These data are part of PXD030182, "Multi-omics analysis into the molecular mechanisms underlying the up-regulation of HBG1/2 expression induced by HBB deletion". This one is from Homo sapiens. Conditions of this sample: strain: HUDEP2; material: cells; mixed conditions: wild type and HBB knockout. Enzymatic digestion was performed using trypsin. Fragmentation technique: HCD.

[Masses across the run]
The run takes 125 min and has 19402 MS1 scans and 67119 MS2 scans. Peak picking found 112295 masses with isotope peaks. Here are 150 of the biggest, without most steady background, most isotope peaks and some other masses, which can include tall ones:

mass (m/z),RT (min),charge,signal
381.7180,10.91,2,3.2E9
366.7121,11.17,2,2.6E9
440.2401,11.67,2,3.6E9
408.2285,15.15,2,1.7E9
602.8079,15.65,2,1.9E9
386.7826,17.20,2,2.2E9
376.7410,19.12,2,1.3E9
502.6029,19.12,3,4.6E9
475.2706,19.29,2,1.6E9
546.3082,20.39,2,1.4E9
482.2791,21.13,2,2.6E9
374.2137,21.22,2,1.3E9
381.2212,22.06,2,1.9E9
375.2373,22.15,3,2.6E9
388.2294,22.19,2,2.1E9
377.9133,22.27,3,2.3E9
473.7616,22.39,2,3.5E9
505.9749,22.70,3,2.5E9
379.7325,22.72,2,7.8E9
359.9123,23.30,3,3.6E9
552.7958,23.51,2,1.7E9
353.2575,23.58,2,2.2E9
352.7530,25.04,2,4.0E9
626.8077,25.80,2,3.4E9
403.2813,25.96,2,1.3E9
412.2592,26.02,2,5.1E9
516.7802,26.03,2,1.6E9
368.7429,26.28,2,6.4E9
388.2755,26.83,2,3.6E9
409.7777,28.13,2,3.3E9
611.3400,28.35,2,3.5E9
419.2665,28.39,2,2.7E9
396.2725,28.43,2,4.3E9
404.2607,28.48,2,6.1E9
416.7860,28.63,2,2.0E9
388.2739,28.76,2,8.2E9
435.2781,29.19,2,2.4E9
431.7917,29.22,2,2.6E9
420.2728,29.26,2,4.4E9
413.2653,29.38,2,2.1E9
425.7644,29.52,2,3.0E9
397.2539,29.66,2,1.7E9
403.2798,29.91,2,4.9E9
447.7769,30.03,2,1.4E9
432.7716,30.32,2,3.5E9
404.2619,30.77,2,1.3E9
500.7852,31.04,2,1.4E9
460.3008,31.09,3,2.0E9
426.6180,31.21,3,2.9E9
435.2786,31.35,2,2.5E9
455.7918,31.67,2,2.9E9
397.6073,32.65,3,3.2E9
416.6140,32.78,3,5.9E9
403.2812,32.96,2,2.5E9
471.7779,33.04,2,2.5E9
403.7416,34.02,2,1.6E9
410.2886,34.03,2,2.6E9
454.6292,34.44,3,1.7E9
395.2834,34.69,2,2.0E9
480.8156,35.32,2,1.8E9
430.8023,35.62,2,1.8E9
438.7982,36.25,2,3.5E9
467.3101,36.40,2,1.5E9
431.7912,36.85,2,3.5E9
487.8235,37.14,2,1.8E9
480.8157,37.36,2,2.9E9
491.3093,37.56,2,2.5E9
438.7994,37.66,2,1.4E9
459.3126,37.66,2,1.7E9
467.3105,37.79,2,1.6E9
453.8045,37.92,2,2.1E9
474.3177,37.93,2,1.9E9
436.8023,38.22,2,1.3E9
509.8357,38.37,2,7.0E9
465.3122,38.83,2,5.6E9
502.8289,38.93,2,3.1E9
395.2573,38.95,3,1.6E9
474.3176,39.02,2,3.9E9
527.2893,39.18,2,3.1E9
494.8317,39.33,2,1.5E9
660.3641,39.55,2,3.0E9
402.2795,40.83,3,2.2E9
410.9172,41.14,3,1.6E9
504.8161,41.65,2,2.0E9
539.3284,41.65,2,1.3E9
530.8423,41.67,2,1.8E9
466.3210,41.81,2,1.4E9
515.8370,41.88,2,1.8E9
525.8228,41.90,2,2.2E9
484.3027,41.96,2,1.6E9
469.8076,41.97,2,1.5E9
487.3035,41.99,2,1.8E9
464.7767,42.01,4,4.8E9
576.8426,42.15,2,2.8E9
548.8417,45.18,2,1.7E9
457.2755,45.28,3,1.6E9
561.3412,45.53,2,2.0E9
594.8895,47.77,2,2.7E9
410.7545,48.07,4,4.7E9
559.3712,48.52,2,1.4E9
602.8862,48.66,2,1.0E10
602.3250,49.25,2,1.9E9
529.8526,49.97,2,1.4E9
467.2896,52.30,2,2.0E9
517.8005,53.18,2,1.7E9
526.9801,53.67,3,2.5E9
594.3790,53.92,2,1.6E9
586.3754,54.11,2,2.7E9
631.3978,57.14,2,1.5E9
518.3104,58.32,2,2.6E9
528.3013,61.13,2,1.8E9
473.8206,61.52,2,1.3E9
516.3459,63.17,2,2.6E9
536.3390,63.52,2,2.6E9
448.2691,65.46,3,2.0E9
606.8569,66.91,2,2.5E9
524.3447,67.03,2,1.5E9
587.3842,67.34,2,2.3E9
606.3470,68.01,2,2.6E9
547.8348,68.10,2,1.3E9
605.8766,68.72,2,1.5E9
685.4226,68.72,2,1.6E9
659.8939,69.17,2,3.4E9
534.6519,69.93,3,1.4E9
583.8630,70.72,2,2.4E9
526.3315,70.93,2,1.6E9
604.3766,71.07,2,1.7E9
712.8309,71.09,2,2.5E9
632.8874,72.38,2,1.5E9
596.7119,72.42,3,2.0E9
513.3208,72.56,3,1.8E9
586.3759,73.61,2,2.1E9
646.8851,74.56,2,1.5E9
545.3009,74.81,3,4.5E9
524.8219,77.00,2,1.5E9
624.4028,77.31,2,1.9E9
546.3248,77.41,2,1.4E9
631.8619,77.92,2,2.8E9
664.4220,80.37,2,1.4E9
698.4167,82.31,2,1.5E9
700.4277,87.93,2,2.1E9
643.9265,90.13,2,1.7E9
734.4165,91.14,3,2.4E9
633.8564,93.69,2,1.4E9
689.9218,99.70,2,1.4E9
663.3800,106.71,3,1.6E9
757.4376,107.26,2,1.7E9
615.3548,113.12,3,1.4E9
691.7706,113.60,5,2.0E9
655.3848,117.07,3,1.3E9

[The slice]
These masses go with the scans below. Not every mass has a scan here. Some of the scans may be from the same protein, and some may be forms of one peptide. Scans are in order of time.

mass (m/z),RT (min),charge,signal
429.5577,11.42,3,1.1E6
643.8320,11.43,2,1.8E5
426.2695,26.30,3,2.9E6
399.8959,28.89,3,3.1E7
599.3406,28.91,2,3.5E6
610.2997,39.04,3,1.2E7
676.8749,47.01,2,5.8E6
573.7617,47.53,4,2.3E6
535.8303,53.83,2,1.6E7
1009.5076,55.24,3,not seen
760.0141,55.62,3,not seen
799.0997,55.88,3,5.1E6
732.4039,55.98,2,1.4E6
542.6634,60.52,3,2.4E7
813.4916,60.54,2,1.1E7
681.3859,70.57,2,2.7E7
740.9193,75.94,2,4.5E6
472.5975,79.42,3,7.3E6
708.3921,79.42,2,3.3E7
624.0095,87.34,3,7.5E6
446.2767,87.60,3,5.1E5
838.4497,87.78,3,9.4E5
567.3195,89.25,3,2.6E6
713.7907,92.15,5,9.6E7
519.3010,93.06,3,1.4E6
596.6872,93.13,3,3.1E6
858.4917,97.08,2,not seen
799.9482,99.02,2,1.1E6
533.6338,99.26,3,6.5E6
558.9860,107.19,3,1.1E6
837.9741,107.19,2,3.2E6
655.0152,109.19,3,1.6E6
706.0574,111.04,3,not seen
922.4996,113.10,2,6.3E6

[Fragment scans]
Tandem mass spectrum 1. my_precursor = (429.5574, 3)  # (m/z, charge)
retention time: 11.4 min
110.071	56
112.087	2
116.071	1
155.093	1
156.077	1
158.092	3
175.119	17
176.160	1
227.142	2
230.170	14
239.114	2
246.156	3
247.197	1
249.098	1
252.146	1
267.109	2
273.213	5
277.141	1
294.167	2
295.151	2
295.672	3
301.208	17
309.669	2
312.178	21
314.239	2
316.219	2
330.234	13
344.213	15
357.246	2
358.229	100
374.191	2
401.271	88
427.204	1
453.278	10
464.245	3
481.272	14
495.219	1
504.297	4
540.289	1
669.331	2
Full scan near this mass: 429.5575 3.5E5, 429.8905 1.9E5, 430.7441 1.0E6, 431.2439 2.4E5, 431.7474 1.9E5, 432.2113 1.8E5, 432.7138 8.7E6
Assignments: 110.071 = immonium H, 312.178 = y2, 175.119 = y1, 344.213 = b1, 481.272 = b2, 230.170 = intact tag, 453.278 = a2, 158.092 = y1-NH3, 464.245 = b2-NH3, 309.669 = b3++, 669.331 = y5, 374.191 = b4++, 316.219 = a1, 294.167 = y2-H2O, 295.151 = y2-NH3, 112.087 = immonium R-NH3, 495.219 = internal-HELD, 540.289 = y4, 427.204 = y3
Sequence: (+229.16)-NHHELDHR
Match confidence: high, 99%
From: Transducin-like enhancer protein 3 (TLE3, Q04726)

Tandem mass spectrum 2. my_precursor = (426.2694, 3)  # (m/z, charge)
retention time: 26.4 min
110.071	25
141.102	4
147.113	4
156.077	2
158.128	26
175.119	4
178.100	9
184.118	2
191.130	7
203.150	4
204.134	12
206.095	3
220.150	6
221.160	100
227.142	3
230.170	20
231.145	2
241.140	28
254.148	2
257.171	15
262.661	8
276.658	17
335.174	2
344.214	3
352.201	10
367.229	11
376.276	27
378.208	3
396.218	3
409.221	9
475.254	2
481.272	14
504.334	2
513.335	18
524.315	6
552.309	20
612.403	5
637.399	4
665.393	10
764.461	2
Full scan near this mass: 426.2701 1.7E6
Assignments: 241.140 = b2++, 376.276 = y1, 110.071 = immonium H, 552.309 = b3, 230.170 = intact tag, 513.335 = y2, 276.658 = b3++, 257.171 = y2++, 481.272 = b2, 367.229 = b1, 665.393 = b4, 524.315 = a3, 612.403 = y3, 637.399 = a4, 764.461 = b5, 184.118 = b1++
Sequence: (+229.16)-HNALVHK(+229.16)
Match confidence: high, 99%
From: Ras-responsive element-binding protein 1 (RREB1, Q92766)

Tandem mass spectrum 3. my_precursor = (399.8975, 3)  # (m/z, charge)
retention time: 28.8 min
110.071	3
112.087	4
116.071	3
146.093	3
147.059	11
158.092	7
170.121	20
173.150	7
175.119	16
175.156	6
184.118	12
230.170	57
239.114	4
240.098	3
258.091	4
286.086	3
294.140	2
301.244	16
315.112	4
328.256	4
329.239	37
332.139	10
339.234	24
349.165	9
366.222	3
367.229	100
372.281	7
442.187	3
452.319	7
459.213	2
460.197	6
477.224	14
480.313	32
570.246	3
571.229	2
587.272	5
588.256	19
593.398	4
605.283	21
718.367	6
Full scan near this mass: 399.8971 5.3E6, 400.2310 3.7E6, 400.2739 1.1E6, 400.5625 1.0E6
Assignments: 367.229 = b1, 230.170 = intact tag, 480.313 = b2, 339.234 = a1, 605.283 = y4, 588.256 = y4-NH3, 175.119 = y1, 477.224 = y3, 184.118 = b1++, 332.139 = y2-NH3, 349.165 = y2, 158.092 = y1-NH3, 452.319 = a2, 460.197 = y3-NH3, 718.367 = y5, 587.272 = y4-H2O, 593.398 = b3, 112.087 = immonium R-NH3, 239.114 = y3++, 110.071 = immonium H, 459.213 = y3-H2O
Sequence: [+229.1629]-HLLQQC[+71.0371]R
Match confidence: fairly high, 90%
From: Serine/threonine-protein phosphatase 6 regulatory subunit 1 (PPP6R1, Q9UPN7)

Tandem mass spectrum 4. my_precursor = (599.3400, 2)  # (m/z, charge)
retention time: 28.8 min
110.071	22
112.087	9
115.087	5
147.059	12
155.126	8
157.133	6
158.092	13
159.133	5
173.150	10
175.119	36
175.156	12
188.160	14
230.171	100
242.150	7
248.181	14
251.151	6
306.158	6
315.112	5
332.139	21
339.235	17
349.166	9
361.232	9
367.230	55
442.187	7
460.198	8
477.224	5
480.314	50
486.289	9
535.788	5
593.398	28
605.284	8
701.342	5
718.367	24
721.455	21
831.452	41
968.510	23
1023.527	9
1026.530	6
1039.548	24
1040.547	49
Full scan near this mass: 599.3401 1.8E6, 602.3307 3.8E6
The same neutral mass as scan 3, in a different charge state and at about the same time. Shared peaks include scan 3's b1, b2, b3, y1, y2, y3, y4 and y5.
Assignments: 230.171 = intact tag, 367.230 = b1, 480.314 = b2, 831.452 = y6, 175.119 = y1, 593.398 = b3, 718.367 = y5, 110.071 = immonium H, 721.455 = b4, 332.139 = y2-NH3, 339.235 = a1, 158.092 = y1-NH3, 112.087 = immonium R-NH3, 349.166 = y2, 361.232 = b4++, 605.284 = y4, 460.198 = y3-NH3, 242.150 = internal-LQ, 701.342 = y5-NH3, 477.224 = y3
Sequence: [+229.1629]-HLLQQC[+71.0371]R
Match confidence: fairly high, 90%
From: Serine/threonine-protein phosphatase 6 regulatory subunit 1 (PPP6R1, Q9UPN7)

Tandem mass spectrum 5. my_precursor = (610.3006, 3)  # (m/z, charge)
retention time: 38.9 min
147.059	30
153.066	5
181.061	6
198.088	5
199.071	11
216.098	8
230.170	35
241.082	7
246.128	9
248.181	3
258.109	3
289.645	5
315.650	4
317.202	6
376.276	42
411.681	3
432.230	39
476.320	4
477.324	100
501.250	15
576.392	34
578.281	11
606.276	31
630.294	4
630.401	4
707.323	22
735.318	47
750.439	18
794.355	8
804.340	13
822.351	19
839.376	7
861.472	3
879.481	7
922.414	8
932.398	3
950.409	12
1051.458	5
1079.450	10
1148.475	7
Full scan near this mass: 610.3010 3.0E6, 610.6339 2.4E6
Assignments: 477.324 = y2, 735.318 = b4, 376.276 = y1, 432.230 = b2, 230.170 = intact tag, 576.392 = y3, 606.276 = b3, 707.323 = a4, 822.351 = b5, 750.439 = y4, 804.340 = b5-H2O, 950.409 = b6, 578.281 = a3, 1079.450 = b7, 216.098 = internal-SQ, 922.414 = a6, 794.355 = a5, 879.481 = y5, 317.202 = b1, 1051.458 = a7, 198.088 = internal-SQ-H2O, 861.472 = y5-H2O, 258.109 = internal-QE, 932.398 = b6-H2O
Sequence: [+229.1629]-SDC[+71.0371]ESQEC[+71.0371]VTK[+229.1629]
Match confidence: fairly high, 90%
From: LanC-like protein 2 (LANCL2, Q9NS86)

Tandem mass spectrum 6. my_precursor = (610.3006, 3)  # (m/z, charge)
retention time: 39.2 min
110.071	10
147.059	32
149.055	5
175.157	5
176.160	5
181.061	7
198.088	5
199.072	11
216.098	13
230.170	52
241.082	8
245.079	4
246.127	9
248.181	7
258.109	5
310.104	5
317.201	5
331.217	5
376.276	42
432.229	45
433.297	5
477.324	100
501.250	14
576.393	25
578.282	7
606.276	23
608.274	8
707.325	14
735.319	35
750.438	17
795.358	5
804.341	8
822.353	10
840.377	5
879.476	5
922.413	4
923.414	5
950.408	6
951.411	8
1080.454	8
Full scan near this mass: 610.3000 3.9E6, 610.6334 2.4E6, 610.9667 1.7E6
The same precursor as scan 5 and at about the same time. The peaks in common include scan 5's b4, b5, b6, y1, y2, y3, y4 and y5.
Assignments: 477.324 = y2, 230.170 = intact tag, 432.229 = b2, 376.276 = y1, 735.319 = b4, 576.393 = y3, 606.276 = b3, 750.438 = y4, 707.325 = a4, 216.098 = internal-SQ, 822.353 = b5, 804.341 = b5-H2O, 578.282 = a3, 950.408 = b6, 879.476 = y5, 317.201 = b1, 258.109 = internal-QE, 198.088 = internal-SQ-H2O, 922.413 = a6
Sequence: [+229.1629]-SDC[+71.0371]ESQEC[+71.0371]VTK[+229.1629]
Match confidence: fairly high, 90%
From: LanC-like protein 2 (LANCL2, Q9NS86)

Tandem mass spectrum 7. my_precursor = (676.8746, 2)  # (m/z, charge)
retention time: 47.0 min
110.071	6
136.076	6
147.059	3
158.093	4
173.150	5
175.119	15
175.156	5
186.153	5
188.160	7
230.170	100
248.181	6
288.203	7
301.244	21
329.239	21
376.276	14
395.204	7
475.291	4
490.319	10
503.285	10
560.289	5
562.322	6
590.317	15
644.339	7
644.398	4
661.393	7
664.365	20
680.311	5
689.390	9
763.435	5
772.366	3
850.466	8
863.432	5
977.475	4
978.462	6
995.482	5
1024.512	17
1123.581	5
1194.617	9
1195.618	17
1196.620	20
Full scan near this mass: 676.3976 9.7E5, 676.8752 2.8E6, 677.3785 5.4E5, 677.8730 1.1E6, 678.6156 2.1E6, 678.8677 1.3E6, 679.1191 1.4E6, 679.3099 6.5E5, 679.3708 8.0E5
Assignments: 230.170 = intact tag, 329.239 = b1, 301.244 = a1, 664.365 = y3, 1024.512 = y6, 590.317 = b3, 376.276 = y1, 503.285 = b2, 490.319 = y2, 689.390 = b4, 850.466 = y5, 661.393 = a4, 562.322 = a3, 863.432 = b5, 763.435 = y4, 475.291 = a2, 977.475 = b6
Sequence: [+229.1629]-VC[+71.0371]SVC[+71.0371]NK[+229.1629]
Match confidence: fairly high, 90%
From: Ras-responsive element-binding protein 1 (RREB1, Q92766)

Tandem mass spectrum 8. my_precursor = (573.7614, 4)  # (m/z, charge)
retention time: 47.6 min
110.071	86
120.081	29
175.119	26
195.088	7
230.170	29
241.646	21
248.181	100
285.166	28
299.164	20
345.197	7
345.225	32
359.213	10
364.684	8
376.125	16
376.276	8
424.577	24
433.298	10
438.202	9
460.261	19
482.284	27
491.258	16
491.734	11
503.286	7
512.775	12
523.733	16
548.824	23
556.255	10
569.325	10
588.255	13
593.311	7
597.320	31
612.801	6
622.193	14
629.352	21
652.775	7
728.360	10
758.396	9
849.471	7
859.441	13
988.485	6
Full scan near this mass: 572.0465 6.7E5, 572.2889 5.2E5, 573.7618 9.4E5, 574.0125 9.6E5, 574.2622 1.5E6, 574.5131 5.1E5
Assignments: 110.071 = immonium H, 345.225 = y3, 597.320 = b3, 120.081 = immonium F, 230.170 = intact tag, 482.284 = y4, 175.119 = y1, 241.646 = y4++, 629.352 = y5, 299.164 = b3++, 460.261 = b2, 523.733 = b7++, 588.255 = b8++, 859.441 = y7, 359.213 = b1, 728.360 = b4, 569.325 = a3, 438.202 = b5++, 758.396 = y6, 364.684 = b4++, 652.775 = b9++, 195.088 = internal-HG, 988.485 = y8
Sequence: (+229.16)-ETHMM(+15.99)GNEEETEFHGLR
Match confidence: high, 98%
From: Ribosomal oxygenase 2 (RIOX2, Q8IUF8)

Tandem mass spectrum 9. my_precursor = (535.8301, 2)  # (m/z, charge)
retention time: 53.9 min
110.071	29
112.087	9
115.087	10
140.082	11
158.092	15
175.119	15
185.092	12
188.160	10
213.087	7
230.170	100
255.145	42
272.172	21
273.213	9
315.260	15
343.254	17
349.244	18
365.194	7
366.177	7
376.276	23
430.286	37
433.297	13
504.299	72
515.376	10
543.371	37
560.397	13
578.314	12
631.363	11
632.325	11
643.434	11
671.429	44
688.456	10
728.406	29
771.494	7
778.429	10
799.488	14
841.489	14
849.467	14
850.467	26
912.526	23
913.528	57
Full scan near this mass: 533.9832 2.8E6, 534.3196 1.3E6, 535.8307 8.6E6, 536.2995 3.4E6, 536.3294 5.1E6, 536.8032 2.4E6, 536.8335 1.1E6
Assignments: 230.170 = intact tag, 671.429 = b4, 255.145 = y2-NH3, 543.371 = b3, 430.286 = b2, 728.406 = y6, 272.172 = y2, 343.254 = b1, 158.092 = y1-NH3, 315.260 = a1, 175.119 = y1, 799.488 = b5, 643.434 = a4, 515.376 = a3, 112.087 = immonium R-NH3, 771.494 = a5
Sequence: (+229.16)-LSLQQPR
Match confidence: fairly high, 85%
Not ruled out: (+229.16)-LSIQQPR (very low, 10%)
These differ only by I and L, which have the same mass.
From: Ras-responsive element-binding protein 1 (RREB1, Q92766) (or a close relative)

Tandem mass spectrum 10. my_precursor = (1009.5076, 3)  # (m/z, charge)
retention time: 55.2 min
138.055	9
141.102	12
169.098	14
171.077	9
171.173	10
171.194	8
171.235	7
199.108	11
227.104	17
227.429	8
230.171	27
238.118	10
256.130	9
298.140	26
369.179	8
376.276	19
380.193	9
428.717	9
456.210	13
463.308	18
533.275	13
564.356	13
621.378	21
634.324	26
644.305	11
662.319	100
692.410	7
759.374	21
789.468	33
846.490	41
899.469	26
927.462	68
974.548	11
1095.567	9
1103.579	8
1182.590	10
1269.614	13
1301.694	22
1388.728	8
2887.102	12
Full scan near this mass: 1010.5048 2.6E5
Assignments: 662.319 = b4, 927.462 = b7, 846.490 = y7, 789.468 = y6, 230.171 = intact tag, 298.140 = internal-PEA, 634.324 = a4, 899.469 = a7, 1301.694 = y11, 759.374 = b5, 621.378 = y4, 376.276 = y1, 463.308 = y2, 227.104 = internal-EP, 169.098 = internal-PA, 1269.614 = b11, 564.356 = y3, 533.275 = b3, 456.210 = internal-PTEQ, 141.102 = internal-PA-CO, 974.548 = y8, 199.108 = internal-PT, 644.305 = b4-H2O, 1182.590 = b10, 238.118 = internal-PAS-H2O, 256.130 = internal-PAS, 369.179 = internal-PEAA, 1103.579 = y9, 1388.728 = y12, 692.410 = y5
Sequence: (+229.16)-ESSEPPAPASSPEAASPTEQGPAGTSK(+229.16) at M+1
Match confidence: high, 99%
From: Ras-responsive element-binding protein 1 (RREB1, Q92766)

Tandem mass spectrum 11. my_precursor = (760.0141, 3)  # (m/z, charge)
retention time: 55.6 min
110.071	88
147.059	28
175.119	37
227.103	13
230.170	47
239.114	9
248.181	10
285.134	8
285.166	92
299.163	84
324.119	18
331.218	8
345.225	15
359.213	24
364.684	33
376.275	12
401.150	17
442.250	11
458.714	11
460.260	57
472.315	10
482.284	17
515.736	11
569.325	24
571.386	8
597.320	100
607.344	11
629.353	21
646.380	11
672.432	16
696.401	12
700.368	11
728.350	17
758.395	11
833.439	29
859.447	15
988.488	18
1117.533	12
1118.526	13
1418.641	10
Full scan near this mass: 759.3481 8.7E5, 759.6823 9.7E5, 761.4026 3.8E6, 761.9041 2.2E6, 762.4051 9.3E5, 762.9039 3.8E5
Assignments: 597.320 = b3, 110.071 = immonium H, 299.163 = b3++, 460.260 = b2, 230.170 = intact tag, 175.119 = y1, 364.684 = b4++, 569.325 = a3, 359.213 = b1, 629.353 = y5, 988.488 = y8, 482.284 = y4, 345.225 = y3, 859.447 = y7, 1118.526 = y9 13C, 1117.533 = y9, 758.395 = y6, 515.736 = b7++, 458.714 = b6++, 442.250 = b2-H2O, 239.114 = internal-TH, 331.218 = a1, 285.134 = internal-FH
Sequence: (+229.16)-ETHMMGNEEETEFHGLR at M+2
Match confidence: fairly high, 95%
From: Ribosomal oxygenase 2 (RIOX2, Q8IUF8)

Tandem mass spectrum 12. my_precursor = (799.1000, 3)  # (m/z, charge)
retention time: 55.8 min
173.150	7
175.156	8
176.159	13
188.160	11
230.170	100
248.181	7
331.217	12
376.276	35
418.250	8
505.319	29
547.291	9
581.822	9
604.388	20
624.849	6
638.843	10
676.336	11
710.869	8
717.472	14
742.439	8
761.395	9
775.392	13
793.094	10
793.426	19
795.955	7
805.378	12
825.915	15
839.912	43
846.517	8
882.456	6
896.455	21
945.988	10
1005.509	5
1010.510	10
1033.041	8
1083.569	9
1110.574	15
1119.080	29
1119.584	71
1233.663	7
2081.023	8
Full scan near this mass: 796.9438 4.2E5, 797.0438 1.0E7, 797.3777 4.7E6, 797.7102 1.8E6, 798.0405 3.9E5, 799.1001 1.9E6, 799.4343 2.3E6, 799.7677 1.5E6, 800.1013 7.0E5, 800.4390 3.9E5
Assignments: 230.170 = intact tag, 839.912 = b11++, 376.276 = y1, 505.319 = y2, 896.455 = b12++, 604.388 = y3, 793.426 = p-NH3+++, 717.472 = y4, 775.392 = b10++, 805.378 = b5, 331.217 = b1, 676.336 = b4, 945.988 = b13++, 793.094 = p-H2O+++, 638.843 = b7++, 1010.510 = b14++, 581.822 = b6++, 547.291 = b3, 846.517 = y5, 418.250 = b2, 710.869 = b9++, 1033.041 = y14++, 1233.663 = y9, 795.955 = y10++
Sequence: (+229.16)-TSEEEK(+229.16)NGSEELVEK(+229.16)
Match confidence: high, 99%
From: Integrin-linked kinase-associated serine/threonine phosphatase 2C (ILKAP, Q9H0C8)

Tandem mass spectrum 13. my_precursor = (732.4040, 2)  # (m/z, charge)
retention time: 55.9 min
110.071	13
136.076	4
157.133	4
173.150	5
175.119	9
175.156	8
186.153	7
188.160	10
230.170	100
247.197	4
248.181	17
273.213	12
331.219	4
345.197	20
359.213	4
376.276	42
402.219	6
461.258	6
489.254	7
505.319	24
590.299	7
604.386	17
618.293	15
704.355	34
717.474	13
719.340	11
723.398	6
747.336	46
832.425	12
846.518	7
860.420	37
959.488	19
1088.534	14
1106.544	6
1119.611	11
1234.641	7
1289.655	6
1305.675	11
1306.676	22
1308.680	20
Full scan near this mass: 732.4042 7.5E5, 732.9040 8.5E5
Against scan 12, this peptide measures about 931.48 Da lighter. Recurring here: that scan's y1, y2, y3, y4 and y5.
Assignments: 230.170 = intact tag, 747.336 = b5, 376.276 = y1, 860.420 = b6, 505.319 = y2, 345.197 = b1, 959.488 = b7, 604.386 = y3, 618.293 = b4, 1088.534 = b8, 717.474 = y4, 832.425 = a6, 719.340 = a5, 1119.611 = y8, 590.299 = a4, 846.518 = y5, 489.254 = b3, 402.219 = b2, 461.258 = a3, 723.398 = p-H2O++
Sequence: (+229.16)-N(+0.98)GSEELVEK(+229.16)
Match confidence: high, 99%
From: Integrin-linked kinase-associated serine/threonine phosphatase 2C (ILKAP, Q9H0C8)

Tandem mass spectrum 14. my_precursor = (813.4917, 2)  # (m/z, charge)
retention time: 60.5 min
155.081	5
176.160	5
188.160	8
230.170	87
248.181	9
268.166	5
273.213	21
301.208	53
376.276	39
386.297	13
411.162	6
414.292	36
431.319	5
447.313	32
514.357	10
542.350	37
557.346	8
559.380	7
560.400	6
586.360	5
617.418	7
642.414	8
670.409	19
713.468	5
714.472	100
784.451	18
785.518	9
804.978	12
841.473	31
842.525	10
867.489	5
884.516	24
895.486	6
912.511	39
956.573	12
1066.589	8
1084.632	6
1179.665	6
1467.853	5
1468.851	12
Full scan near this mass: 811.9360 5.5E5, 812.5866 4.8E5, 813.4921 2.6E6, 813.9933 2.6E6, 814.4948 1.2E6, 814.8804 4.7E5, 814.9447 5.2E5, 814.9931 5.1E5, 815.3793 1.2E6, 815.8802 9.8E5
Assignments: 714.472 = y5, 230.170 = intact tag, 301.208 = b1, 376.276 = y1, 912.511 = b7, 542.350 = b3, 414.292 = b2, 447.313 = y2, 841.473 = b6, 884.516 = a7, 273.213 = a1, 670.409 = b4, 784.451 = b5, 386.297 = a2, 956.573 = y8, 804.978 = p-NH3++, 842.525 = y7, 514.357 = a3, 1066.589 = b9, 642.414 = a4, 617.418 = y4, 1179.665 = b10, 560.400 = y3, 895.486 = b7-NH3, 1084.632 = y9, 268.166 = internal-PGI, 155.081 = internal-PG
Sequence: (+229.16)-ALQQNGAPGIAK(+229.16)
Match confidence: high, 99%
From: Very long chain fatty acid elongase 1 (ELOVL1, Q9BW60)

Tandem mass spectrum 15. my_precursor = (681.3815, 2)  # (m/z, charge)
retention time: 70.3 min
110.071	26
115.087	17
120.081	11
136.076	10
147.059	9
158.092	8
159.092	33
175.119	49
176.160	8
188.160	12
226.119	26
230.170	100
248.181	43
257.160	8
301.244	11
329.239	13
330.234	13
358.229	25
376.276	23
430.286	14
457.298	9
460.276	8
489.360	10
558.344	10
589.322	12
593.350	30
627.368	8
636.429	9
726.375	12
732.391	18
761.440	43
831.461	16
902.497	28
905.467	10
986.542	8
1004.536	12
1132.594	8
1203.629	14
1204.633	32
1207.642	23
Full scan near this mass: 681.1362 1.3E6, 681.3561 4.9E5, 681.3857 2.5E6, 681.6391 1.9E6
Assignments: 230.170 = intact tag, 175.119 = y1, 159.092 = immonium W, 902.497 = b6, 358.229 = b1, 732.391 = b4, 831.461 = b5, 330.234 = a1, 1004.536 = y8, 558.344 = b3, 905.467 = y7, 457.298 = b2, 257.160 = y2-NH3, 158.092 = y1-NH3
Sequence: [+229.1629]-QVTC[+71.0371]VAWVR
Match confidence: fairly high, 90%
From: Periodic tryptophan protein 1 homolog (PWP1, Q13610)

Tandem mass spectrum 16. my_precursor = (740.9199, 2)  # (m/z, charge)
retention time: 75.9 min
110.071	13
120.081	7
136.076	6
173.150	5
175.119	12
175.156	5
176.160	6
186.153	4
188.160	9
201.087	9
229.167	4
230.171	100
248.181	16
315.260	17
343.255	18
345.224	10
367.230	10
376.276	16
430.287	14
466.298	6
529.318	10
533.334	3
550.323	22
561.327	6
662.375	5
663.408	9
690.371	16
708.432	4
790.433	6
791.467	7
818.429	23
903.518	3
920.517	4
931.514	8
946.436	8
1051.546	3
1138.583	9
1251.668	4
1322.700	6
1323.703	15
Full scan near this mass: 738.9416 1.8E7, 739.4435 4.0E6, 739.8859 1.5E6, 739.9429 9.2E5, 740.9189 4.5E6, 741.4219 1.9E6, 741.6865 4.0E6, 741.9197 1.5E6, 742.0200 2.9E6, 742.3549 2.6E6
Assignments: 230.171 = intact tag, 818.429 = b5, 550.323 = y2, 343.255 = b1, 315.260 = a1, 376.276 = y1, 690.371 = b4, 430.287 = b2, 1138.583 = y7, 663.408 = y3, 931.514 = b6, 791.467 = y4, 561.327 = b3, 790.433 = a5, 662.375 = a4, 920.517 = y5, 533.334 = a3, 903.518 = a6, 1051.546 = y6
Sequence: [+229.1629]-LSMEQIC[+71.0371]K[+229.1629]
Match confidence: fairly high, 90%
From: Serine/threonine-protein kinase SIK3 (SIK3, Q9Y2K2)

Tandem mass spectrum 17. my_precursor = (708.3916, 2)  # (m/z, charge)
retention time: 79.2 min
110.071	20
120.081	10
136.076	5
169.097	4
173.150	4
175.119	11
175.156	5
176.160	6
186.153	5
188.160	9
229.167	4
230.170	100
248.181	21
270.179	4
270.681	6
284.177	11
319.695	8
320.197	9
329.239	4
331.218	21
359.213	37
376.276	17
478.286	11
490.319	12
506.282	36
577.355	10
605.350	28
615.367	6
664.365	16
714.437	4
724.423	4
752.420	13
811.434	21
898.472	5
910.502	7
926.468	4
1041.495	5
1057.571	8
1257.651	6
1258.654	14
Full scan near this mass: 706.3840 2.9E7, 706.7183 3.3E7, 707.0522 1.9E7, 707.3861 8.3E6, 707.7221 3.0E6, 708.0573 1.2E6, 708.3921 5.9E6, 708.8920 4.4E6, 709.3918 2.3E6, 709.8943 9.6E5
Assignments: 230.170 = intact tag, 359.213 = b1, 506.282 = b2, 605.350 = b3, 811.434 = y4, 331.218 = a1, 376.276 = y1, 664.365 = y3, 752.420 = b4, 490.319 = y2, 478.286 = a2, 120.081 = immonium F, 577.355 = a3, 1057.571 = y6, 910.502 = y5, 898.472 = a5, 926.468 = b5, 724.423 = a4
Sequence: [+229.1629]-EFVFC[+71.0371]NK[+229.1629]
Match confidence: fairly high, 90%
From: Large ribosomal subunit protein bL35m (MRPL35, Q9NZE8)

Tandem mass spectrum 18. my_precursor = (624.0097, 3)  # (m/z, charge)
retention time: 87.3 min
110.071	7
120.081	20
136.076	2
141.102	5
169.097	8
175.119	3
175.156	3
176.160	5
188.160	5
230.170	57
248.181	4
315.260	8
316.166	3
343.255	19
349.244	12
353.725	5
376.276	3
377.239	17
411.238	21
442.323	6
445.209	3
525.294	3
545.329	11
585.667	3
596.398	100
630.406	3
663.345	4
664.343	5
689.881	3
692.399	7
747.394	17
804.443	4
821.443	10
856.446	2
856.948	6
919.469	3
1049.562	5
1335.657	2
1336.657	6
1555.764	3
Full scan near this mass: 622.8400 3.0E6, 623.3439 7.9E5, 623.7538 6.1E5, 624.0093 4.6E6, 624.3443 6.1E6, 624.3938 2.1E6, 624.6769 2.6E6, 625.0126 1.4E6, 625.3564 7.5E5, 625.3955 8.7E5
Assignments: 230.170 = intact tag, 411.238 = y5++, 120.081 = immonium F, 747.394 = y11++, 377.239 = b1, 349.244 = a1, 545.329 = b3, 821.443 = b5, 692.399 = b4, 1049.562 = b7, 804.443 = y5-NH3, 663.345 = y9++, 919.469 = y6-NH3, 445.209 = internal-PAFE, 316.166 = internal-PAF, 525.294 = y7++
Sequence: (+229.16)-FPAFELDSSK(+229.16)RD
Match confidence: fairly high, 90%
From: LanC-like protein 2 (LANCL2, Q9NS86)

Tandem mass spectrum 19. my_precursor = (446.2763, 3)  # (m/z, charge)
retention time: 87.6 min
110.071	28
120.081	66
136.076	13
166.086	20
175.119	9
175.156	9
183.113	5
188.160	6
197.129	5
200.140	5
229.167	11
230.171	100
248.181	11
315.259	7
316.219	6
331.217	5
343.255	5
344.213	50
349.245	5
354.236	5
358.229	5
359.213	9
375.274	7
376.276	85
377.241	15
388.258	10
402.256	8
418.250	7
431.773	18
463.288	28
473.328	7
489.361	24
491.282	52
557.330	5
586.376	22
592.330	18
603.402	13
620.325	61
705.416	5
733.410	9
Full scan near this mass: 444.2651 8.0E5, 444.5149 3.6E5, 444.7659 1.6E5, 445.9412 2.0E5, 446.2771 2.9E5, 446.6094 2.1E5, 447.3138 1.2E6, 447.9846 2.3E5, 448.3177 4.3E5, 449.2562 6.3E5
Assignments: no ion series assigned
Sequence: no peptide assigned

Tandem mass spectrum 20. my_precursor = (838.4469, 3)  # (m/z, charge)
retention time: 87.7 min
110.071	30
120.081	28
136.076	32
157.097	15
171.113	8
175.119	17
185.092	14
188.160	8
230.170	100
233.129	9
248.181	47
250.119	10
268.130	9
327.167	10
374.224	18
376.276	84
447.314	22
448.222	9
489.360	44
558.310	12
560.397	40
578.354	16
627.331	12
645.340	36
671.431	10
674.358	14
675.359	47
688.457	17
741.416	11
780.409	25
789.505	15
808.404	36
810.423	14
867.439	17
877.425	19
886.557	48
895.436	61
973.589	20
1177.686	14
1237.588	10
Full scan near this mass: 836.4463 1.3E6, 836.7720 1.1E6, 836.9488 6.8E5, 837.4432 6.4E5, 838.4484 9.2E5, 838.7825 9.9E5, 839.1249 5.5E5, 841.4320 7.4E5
Assignments: 230.170 = intact tag, 376.276 = y1, 895.436 = b7, 886.557 = y6, 489.360 = y2, 560.397 = y3, 808.404 = b6, 645.340 = b5, 136.076 = immonium Y, 120.081 = immonium F, 780.409 = a6, 973.589 = y7, 877.425 = b7-H2O, 374.224 = b2, 688.457 = y4, 867.439 = a7, 157.097 = internal-GV, 789.505 = y5, 1177.686 = y9, 185.092 = internal-SP, 558.310 = b4, 627.331 = b5-H2O, 327.167 = internal-PTQ, 671.431 = y4-NH3, 1237.588 = b11
Sequence: (+229.16)-GSPSSYSPSTGVGFSPTQALK(+229.16)
Match confidence: high, 99%
From: Serine/threonine-protein kinase SIK3 (SIK3, Q9Y2K2)

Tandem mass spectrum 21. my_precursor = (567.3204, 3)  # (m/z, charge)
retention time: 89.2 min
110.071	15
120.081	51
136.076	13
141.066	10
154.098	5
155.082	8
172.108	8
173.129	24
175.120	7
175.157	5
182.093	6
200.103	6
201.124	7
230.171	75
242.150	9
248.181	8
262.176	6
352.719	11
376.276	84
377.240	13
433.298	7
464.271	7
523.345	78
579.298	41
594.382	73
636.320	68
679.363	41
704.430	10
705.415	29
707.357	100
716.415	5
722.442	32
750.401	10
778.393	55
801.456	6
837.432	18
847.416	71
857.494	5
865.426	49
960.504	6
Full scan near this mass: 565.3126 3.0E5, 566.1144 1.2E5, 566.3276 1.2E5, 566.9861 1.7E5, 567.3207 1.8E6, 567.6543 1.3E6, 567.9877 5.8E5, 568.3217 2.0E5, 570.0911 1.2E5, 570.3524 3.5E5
Assignments: 707.357 = b5, 376.276 = y1, 523.345 = y2, 230.171 = intact tag, 594.382 = y3, 847.416 = b7-H2O, 636.320 = b4, 778.393 = b6, 120.081 = immonium F, 865.426 = b7, 579.298 = b3, 679.363 = a5, 722.442 = y4, 705.415 = y4-NH3, 173.129 = internal-SI-CO, 837.432 = a7, 377.240 = b1, 750.401 = a6, 704.430 = y4-H2O, 242.150 = internal-IQ, 172.108 = internal-QA-CO, 201.124 = internal-SI, 464.271 = b2, 960.504 = b8-H2O, 200.103 = internal-QA, 262.176 = y2++
Sequence: (+229.16)-FSDGAASIQAFK(+229.16)
Match confidence: high, 99%
From: Serine/threonine-protein kinase SIK3 (SIK3, Q9Y2K2)

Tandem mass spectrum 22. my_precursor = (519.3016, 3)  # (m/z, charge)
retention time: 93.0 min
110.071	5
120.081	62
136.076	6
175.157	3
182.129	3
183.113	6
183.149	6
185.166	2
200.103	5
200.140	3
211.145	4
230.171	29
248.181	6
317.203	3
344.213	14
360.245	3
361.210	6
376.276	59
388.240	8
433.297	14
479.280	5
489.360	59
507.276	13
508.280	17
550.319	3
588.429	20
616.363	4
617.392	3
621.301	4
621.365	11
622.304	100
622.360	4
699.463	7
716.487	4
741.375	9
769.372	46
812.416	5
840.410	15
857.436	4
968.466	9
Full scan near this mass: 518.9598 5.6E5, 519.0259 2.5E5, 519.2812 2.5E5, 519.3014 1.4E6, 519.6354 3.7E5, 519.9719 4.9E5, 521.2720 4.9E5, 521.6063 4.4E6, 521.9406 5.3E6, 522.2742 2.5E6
Assignments: 622.304 = b3, 120.081 = immonium F, 489.360 = y2, 376.276 = y1, 769.372 = b4, 230.171 = intact tag, 588.429 = y3, 840.410 = b5, 344.213 = b1, 507.276 = b2, 741.375 = a4, 968.466 = b6, 699.463 = y4-NH3, 136.076 = immonium Y, 812.416 = a5, 479.280 = a2, 200.103 = internal-AQ, 716.487 = y4
Sequence: (+229.16)-NYDFAQVLK(+229.16)
Match confidence: high, 99%
From: Isoform 2 of PAN2-PAN3 deadenylation complex catalytic subunit PAN2 (PAN2, Q504Q3-2) (or a close relative)

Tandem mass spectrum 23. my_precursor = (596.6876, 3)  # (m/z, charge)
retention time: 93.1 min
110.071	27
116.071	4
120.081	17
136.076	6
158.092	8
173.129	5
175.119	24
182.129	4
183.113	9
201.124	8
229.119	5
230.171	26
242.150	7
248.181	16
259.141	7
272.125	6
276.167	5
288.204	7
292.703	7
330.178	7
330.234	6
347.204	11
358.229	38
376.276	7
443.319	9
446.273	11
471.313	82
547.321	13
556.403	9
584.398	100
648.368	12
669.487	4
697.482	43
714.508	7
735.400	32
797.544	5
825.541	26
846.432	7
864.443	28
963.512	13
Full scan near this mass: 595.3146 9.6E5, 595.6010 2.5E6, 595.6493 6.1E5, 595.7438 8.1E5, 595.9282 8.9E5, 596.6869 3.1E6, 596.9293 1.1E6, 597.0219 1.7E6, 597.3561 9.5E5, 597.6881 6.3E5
Assignments: 584.398 = b3, 471.313 = b2, 697.482 = b4, 358.229 = b1, 735.400 = y7, 864.443 = y8, 825.541 = b5, 230.171 = intact tag, 175.119 = y1, 547.321 = y5, 963.512 = y9, 648.368 = y6, 446.273 = y4, 347.204 = y3, 183.113 = internal-TV-H2O, 443.319 = a2, 556.403 = a3, 158.092 = y1-NH3, 201.124 = internal-TV, 242.150 = internal-LQ, 846.432 = y8-H2O, 330.178 = y3-NH3, 259.141 = y2-NH3, 330.234 = a1, 173.129 = internal-TV-CO, 276.167 = y2, 229.119 = internal-VE, 797.544 = a5, 669.487 = a4
Sequence: (+229.16)-QLLLQVESTTVATR
Match confidence: high, 99%
From: Ribosomal oxygenase 2 (RIOX2, Q8IUF8)

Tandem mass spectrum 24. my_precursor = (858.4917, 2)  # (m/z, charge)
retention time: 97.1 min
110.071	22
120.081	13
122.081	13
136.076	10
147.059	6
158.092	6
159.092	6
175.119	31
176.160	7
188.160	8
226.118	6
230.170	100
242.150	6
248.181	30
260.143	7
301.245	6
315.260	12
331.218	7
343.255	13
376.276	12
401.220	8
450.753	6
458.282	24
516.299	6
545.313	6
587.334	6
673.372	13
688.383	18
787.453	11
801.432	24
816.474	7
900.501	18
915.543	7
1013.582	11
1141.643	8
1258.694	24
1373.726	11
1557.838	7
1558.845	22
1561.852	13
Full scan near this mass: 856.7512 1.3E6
Assignments: 230.170 = intact tag, 175.119 = y1, 458.282 = b2, 1258.694 = y10, 801.432 = b5, 900.501 = b6, 343.255 = b1, 673.372 = b4, 315.260 = a1, 1373.726 = y11, 1013.582 = b7, 1141.643 = b8, 401.220 = internal-LC[+71.0371]L, 816.474 = y6, 915.543 = y7, 545.313 = b3, 158.092 = y1-NH3
Sequence: [+229.1629]-LDSQQVLQLC[+71.0371]LR
Match confidence: fairly high, 90%
From: BLOC-1-related complex subunit 5 (BORCS5, Q969J3)

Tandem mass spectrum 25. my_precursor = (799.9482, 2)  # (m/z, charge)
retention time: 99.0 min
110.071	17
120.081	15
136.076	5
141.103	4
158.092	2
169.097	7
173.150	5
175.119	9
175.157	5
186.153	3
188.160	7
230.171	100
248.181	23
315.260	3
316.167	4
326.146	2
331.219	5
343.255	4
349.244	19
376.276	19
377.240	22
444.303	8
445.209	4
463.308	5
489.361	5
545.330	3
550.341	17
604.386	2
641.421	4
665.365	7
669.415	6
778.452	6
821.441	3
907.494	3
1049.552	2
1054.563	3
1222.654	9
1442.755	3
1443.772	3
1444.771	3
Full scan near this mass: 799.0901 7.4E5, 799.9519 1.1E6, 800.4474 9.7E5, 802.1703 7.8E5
Compared with scan 18, this peptide measures about 271.13 Da lighter. The peaks in common include that scan's b1, b3, b5 and b7.
Assignments: 230.171 = intact tag, 377.240 = b1, 349.244 = a1, 376.276 = y1, 550.341 = y3, 120.081 = immonium F, 1222.654 = y9, 665.365 = y4, 778.452 = y5, 463.308 = y2, 316.167 = internal-PAF, 445.209 = internal-PAFE, 821.441 = b5, 545.330 = b3, 907.494 = y6, 1054.563 = y7, 1049.552 = b7
Sequence: (+229.16)-FPAFELDSSK(+229.16)
Match confidence: high, 99%
From: LanC-like protein 2 (LANCL2, Q9NS86)

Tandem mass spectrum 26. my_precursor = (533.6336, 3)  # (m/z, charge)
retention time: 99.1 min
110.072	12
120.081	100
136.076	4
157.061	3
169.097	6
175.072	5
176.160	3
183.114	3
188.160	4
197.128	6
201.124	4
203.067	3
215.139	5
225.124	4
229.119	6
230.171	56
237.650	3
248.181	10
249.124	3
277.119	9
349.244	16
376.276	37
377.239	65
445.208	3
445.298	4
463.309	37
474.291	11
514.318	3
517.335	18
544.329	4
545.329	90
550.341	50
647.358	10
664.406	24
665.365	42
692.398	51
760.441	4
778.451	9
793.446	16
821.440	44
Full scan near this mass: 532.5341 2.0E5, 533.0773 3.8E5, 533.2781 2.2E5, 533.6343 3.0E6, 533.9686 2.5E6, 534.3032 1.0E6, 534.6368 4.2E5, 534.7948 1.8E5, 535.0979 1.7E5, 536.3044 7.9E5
The same neutral mass as scan 25, in a different charge state and at about the same time. The peaks in common include that scan's b1, b3, b5, y1, y2, y3, y4 and y5.
Assignments: 120.081 = immonium F, 545.329 = b3, 377.239 = b1, 230.171 = intact tag, 692.398 = b4, 550.341 = y3, 821.440 = b5, 665.365 = y4, 376.276 = y1, 463.309 = y2, 664.406 = a4, 517.335 = a3, 793.446 = a5, 349.244 = a1, 474.291 = b2, 647.358 = y4-H2O, 778.451 = y5, 277.119 = internal-FE, 169.097 = internal-PA, 229.119 = internal-LD, 175.072 = internal-SS, 201.124 = internal-LD-CO, 760.441 = y5-H2O, 445.298 = y2-H2O, 249.124 = internal-FE-CO, 157.061 = internal-SS-H2O, 203.067 = internal-DS, 445.208 = internal-PAFE
Sequence: (+229.16)-FPAFELDSSK(+229.16)
Match confidence: high, 99%
From: LanC-like protein 2 (LANCL2, Q9NS86)

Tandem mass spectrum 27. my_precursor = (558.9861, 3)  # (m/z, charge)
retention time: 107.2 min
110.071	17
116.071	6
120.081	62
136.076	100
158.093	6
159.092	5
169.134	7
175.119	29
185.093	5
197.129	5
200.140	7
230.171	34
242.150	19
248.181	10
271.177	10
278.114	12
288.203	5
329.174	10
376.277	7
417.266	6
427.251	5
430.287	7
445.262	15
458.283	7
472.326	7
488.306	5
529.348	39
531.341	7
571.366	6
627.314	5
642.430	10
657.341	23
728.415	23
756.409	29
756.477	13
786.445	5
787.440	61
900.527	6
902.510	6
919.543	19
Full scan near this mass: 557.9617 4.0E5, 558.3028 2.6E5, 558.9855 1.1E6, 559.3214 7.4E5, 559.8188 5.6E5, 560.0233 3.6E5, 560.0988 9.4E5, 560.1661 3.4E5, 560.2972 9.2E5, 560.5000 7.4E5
Assignments: 136.076 = immonium Y, 529.348 = y5, 230.171 = intact tag, 175.119 = y1, 756.409 = b6, 728.415 = a6, 657.341 = b5, 242.150 = internal-IGA, 919.543 = y8, 445.262 = b3, 756.477 = y7, 278.114 = internal-YN, 271.177 = y2-NH3, 642.430 = y6, 169.134 = internal-PV-CO, 472.326 = y4, 158.093 = y1-NH3, 417.266 = a3, 902.510 = y8-NH3, 197.129 = internal-PV, 288.203 = y2, 427.251 = b3-H2O
Sequence: (+229.16)-GGTDPVYNIGALLR
Match confidence: high, 99%
From: Syntabulin (SYBU, Q9NX95)

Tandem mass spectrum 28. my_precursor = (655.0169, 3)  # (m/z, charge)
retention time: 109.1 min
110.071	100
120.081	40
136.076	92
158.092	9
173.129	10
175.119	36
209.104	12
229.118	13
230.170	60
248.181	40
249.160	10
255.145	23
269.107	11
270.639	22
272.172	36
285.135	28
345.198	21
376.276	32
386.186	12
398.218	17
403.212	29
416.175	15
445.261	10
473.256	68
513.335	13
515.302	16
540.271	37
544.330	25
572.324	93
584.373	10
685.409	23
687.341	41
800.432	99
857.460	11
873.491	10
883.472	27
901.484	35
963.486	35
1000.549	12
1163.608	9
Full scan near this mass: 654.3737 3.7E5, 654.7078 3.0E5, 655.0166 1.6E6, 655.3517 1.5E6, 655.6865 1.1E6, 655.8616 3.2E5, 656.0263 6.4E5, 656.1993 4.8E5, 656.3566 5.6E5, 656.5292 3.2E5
Assignments: 110.071 = immonium H, 800.432 = b5, 572.324 = b3, 136.076 = immonium Y, 473.256 = b2, 230.170 = intact tag, 687.341 = y5, 120.081 = immonium F, 540.271 = y4, 272.172 = y2, 175.119 = y1, 901.484 = b6, 963.486 = y7, 403.212 = y3, 285.135 = internal-FH, 883.472 = b6-H2O, 544.330 = a3, 255.145 = y2-NH3, 685.409 = b4, 270.639 = y4++, 345.198 = b1, 398.218 = internal-LFH, 416.175 = internal-FHM, 229.118 = internal-LD, 1000.549 = b7, 386.186 = y3-NH3, 269.107 = internal-HM, 445.261 = a2, 873.491 = a6, 158.092 = y1-NH3, 1163.608 = b8
Sequence: (+229.16)-DQVLDTVYLFHMPR
Match confidence: high, 99%
From: Isoform 2 of PAN2-PAN3 deadenylation complex catalytic subunit PAN2 (PAN2, Q504Q3-2) (or a close relative)

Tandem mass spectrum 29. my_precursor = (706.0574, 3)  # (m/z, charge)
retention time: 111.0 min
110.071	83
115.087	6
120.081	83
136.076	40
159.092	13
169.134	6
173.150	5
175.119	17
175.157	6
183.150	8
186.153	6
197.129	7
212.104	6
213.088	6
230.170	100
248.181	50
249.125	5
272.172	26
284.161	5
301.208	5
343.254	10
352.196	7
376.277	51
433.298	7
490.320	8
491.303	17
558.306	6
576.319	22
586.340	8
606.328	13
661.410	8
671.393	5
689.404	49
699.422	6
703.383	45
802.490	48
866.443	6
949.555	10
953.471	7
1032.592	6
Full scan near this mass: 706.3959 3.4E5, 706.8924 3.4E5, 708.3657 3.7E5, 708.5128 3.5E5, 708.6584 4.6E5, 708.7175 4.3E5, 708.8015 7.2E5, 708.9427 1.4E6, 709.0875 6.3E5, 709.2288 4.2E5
Assignments: 230.170 = intact tag, 120.081 = immonium F, 376.277 = y1, 689.404 = b5, 802.490 = b6, 703.383 = y4, 136.076 = immonium Y, 576.319 = b4, 491.303 = y2, 606.328 = y3, 949.555 = b7, 661.410 = a5, 953.471 = y6, 352.196 = y4++, 213.088 = internal-PD, 558.306 = b4-H2O, 1032.592 = b8-H2O, 866.443 = y5, 671.393 = b5-H2O, 301.208 = b1, 249.125 = internal-FT
Sequence: (+229.16)-ASSTLLFTLSYPDDK(+229.16)
Match confidence: high, 99%
From: Isoform 2 of PAN2-PAN3 deadenylation complex catalytic subunit PAN2 (PAN2, Q504Q3-2)

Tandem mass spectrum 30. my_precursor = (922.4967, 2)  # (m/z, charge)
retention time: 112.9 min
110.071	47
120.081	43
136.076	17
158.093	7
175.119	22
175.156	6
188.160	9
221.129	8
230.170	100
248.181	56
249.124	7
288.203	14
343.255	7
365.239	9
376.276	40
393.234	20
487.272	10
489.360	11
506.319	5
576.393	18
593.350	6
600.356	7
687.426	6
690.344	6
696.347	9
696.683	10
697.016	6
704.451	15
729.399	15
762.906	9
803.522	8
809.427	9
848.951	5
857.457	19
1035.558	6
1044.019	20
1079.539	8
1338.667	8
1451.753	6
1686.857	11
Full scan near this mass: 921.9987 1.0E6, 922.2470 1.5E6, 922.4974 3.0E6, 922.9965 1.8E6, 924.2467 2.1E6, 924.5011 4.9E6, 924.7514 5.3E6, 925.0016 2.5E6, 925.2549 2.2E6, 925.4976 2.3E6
Assignments: 230.170 = intact tag, 120.081 = immonium F, 175.119 = y1, 393.234 = b1, 136.076 = immonium Y, 288.203 = y2, 365.239 = a1, 809.427 = b5, 1338.667 = y11, 158.093 = y1-NH3, 1451.753 = y12, 1035.558 = y8, 593.350 = b3, 506.319 = b2
Sequence: (+229.16)-YLSSENPLFFELR
Match confidence: high, 99%
From: Zinc finger protein 654 (ZNF654, Q8IZM8)

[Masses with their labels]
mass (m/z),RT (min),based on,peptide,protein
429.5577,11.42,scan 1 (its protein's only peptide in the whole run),(+229.16)-NHHELDHR,TLE3 (rests on one peptide)
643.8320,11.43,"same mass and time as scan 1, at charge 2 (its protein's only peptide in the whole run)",(+229.16)-NHHELDHR,TLE3 (rests on one peptide)
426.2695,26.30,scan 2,(+229.16)-HNALVHK(+229.16),RREB1
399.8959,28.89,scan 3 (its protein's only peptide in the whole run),[+229.1629]-HLLQQC[+71.0371]R,PPP6R1 (rests on one peptide)
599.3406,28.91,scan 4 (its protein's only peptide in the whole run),[+229.1629]-HLLQQC[+71.0371]R,PPP6R1 (rests on one peptide)
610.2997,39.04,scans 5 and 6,[+229.1629]-SDC[+71.0371]ESQEC[+71.0371]VTK[+229.1629],LANCL2
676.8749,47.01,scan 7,[+229.1629]-VC[+71.0371]SVC[+71.0371]NK[+229.1629],RREB1
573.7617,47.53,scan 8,(+229.16)-ETHMM(+15.99)GNEEETEFHGLR,RIOX2
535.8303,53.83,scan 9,(+229.16)-LSLQQPR,RREB1 (or a close relative)
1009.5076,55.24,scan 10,(+229.16)-ESSEPPAPASSPEAASPTEQGPAGTSK(+229.16) at M+1,RREB1
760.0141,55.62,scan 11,(+229.16)-ETHMMGNEEETEFHGLR at M+2,RIOX2
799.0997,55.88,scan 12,(+229.16)-TSEEEK(+229.16)NGSEELVEK(+229.16),ILKAP
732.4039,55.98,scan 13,(+229.16)-N(+0.98)GSEELVEK(+229.16),ILKAP
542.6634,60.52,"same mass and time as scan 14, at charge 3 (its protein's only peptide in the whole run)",(+229.16)-ALQQNGAPGIAK(+229.16),ELOVL1 (rests on one peptide)
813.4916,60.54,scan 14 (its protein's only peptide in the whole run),(+229.16)-ALQQNGAPGIAK(+229.16),ELOVL1 (rests on one peptide)
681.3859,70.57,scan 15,[+229.1629]-QVTC[+71.0371]VAWVR,PWP1
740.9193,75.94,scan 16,[+229.1629]-LSMEQIC[+71.0371]K[+229.1629],SIK3
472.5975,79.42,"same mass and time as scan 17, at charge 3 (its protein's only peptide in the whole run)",[+229.1629]-EFVFC[+71.0371]NK[+229.1629],MRPL35 (rests on one peptide)
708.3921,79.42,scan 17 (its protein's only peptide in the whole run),[+229.1629]-EFVFC[+71.0371]NK[+229.1629],MRPL35 (rests on one peptide)
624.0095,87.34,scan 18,(+229.16)-FPAFELDSSK(+229.16)RD,LANCL2
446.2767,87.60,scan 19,unassigned,-
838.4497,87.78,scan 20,(+229.16)-GSPSSYSPSTGVGFSPTQALK(+229.16),SIK3
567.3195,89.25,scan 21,(+229.16)-FSDGAASIQAFK(+229.16),SIK3
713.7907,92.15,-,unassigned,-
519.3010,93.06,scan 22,(+229.16)-NYDFAQVLK(+229.16),PAN2 (or a close relative)
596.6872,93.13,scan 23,(+229.16)-QLLLQVESTTVATR,RIOX2
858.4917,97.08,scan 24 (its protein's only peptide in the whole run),[+229.1629]-LDSQQVLQLC[+71.0371]LR,BORCS5 (rests on one peptide)
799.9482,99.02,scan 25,(+229.16)-FPAFELDSSK(+229.16),LANCL2
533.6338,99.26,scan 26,(+229.16)-FPAFELDSSK(+229.16),LANCL2
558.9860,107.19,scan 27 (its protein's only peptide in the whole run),(+229.16)-GGTDPVYNIGALLR,SYBU (rests on one peptide)
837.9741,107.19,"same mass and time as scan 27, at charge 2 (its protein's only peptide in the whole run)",(+229.16)-GGTDPVYNIGALLR,SYBU (rests on one peptide)
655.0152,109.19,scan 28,(+229.16)-DQVLDTVYLFHMPR,PAN2 (or a close relative)
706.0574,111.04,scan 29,(+229.16)-ASSTLLFTLSYPDDK(+229.16),PAN2
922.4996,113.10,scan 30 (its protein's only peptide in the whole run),(+229.16)-YLSSENPLFFELR,ZNF654 (rests on one peptide)

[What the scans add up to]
- Scans 2, 7, 9 and 10: 4 peptides of Ras-responsive element-binding protein 1 (RREB1, Q92766). These scans cover residues 253-259, 577-583, 1125-1151 and 1513-1519 of its 1687 residues. 1 of the peptides could also come from a close relative.
- Scans 5, 6, 18, 25 and 26: 3 peptides of LanC-like protein 2 (LANCL2, Q9NS86). These scans cover residues 167-177 and 439-450 of its 450 residues.
- Scans 8, 11 and 23: 2 peptides of Ribosomal oxygenase 2 (RIOX2, Q8IUF8). These scans cover residues 293-306 and 402-418 of its 465 residues.
- Scans 12 and 13: 2 peptides of Integrin-linked kinase-associated serine/threonine phosphatase 2C (ILKAP, Q9H0C8). These scans cover residues 81-95 of its 392 residues.
- Scans 16, 20 and 21: 3 peptides of Serine/threonine-protein kinase SIK3 (SIK3, Q9Y2K2). These scans cover residues 306-313, 625-636 and 901-921 of its 1321 residues.
- Scans 22, 28 and 29: 3 peptides of Isoform 2 of PAN2-PAN3 deadenylation complex catalytic subunit PAN2 (PAN2, Q504Q3-2). These scans cover residues 676-690, 694-702 and 1094-1107 of its 1198 residues. 2 of the peptides could also come from a close relative.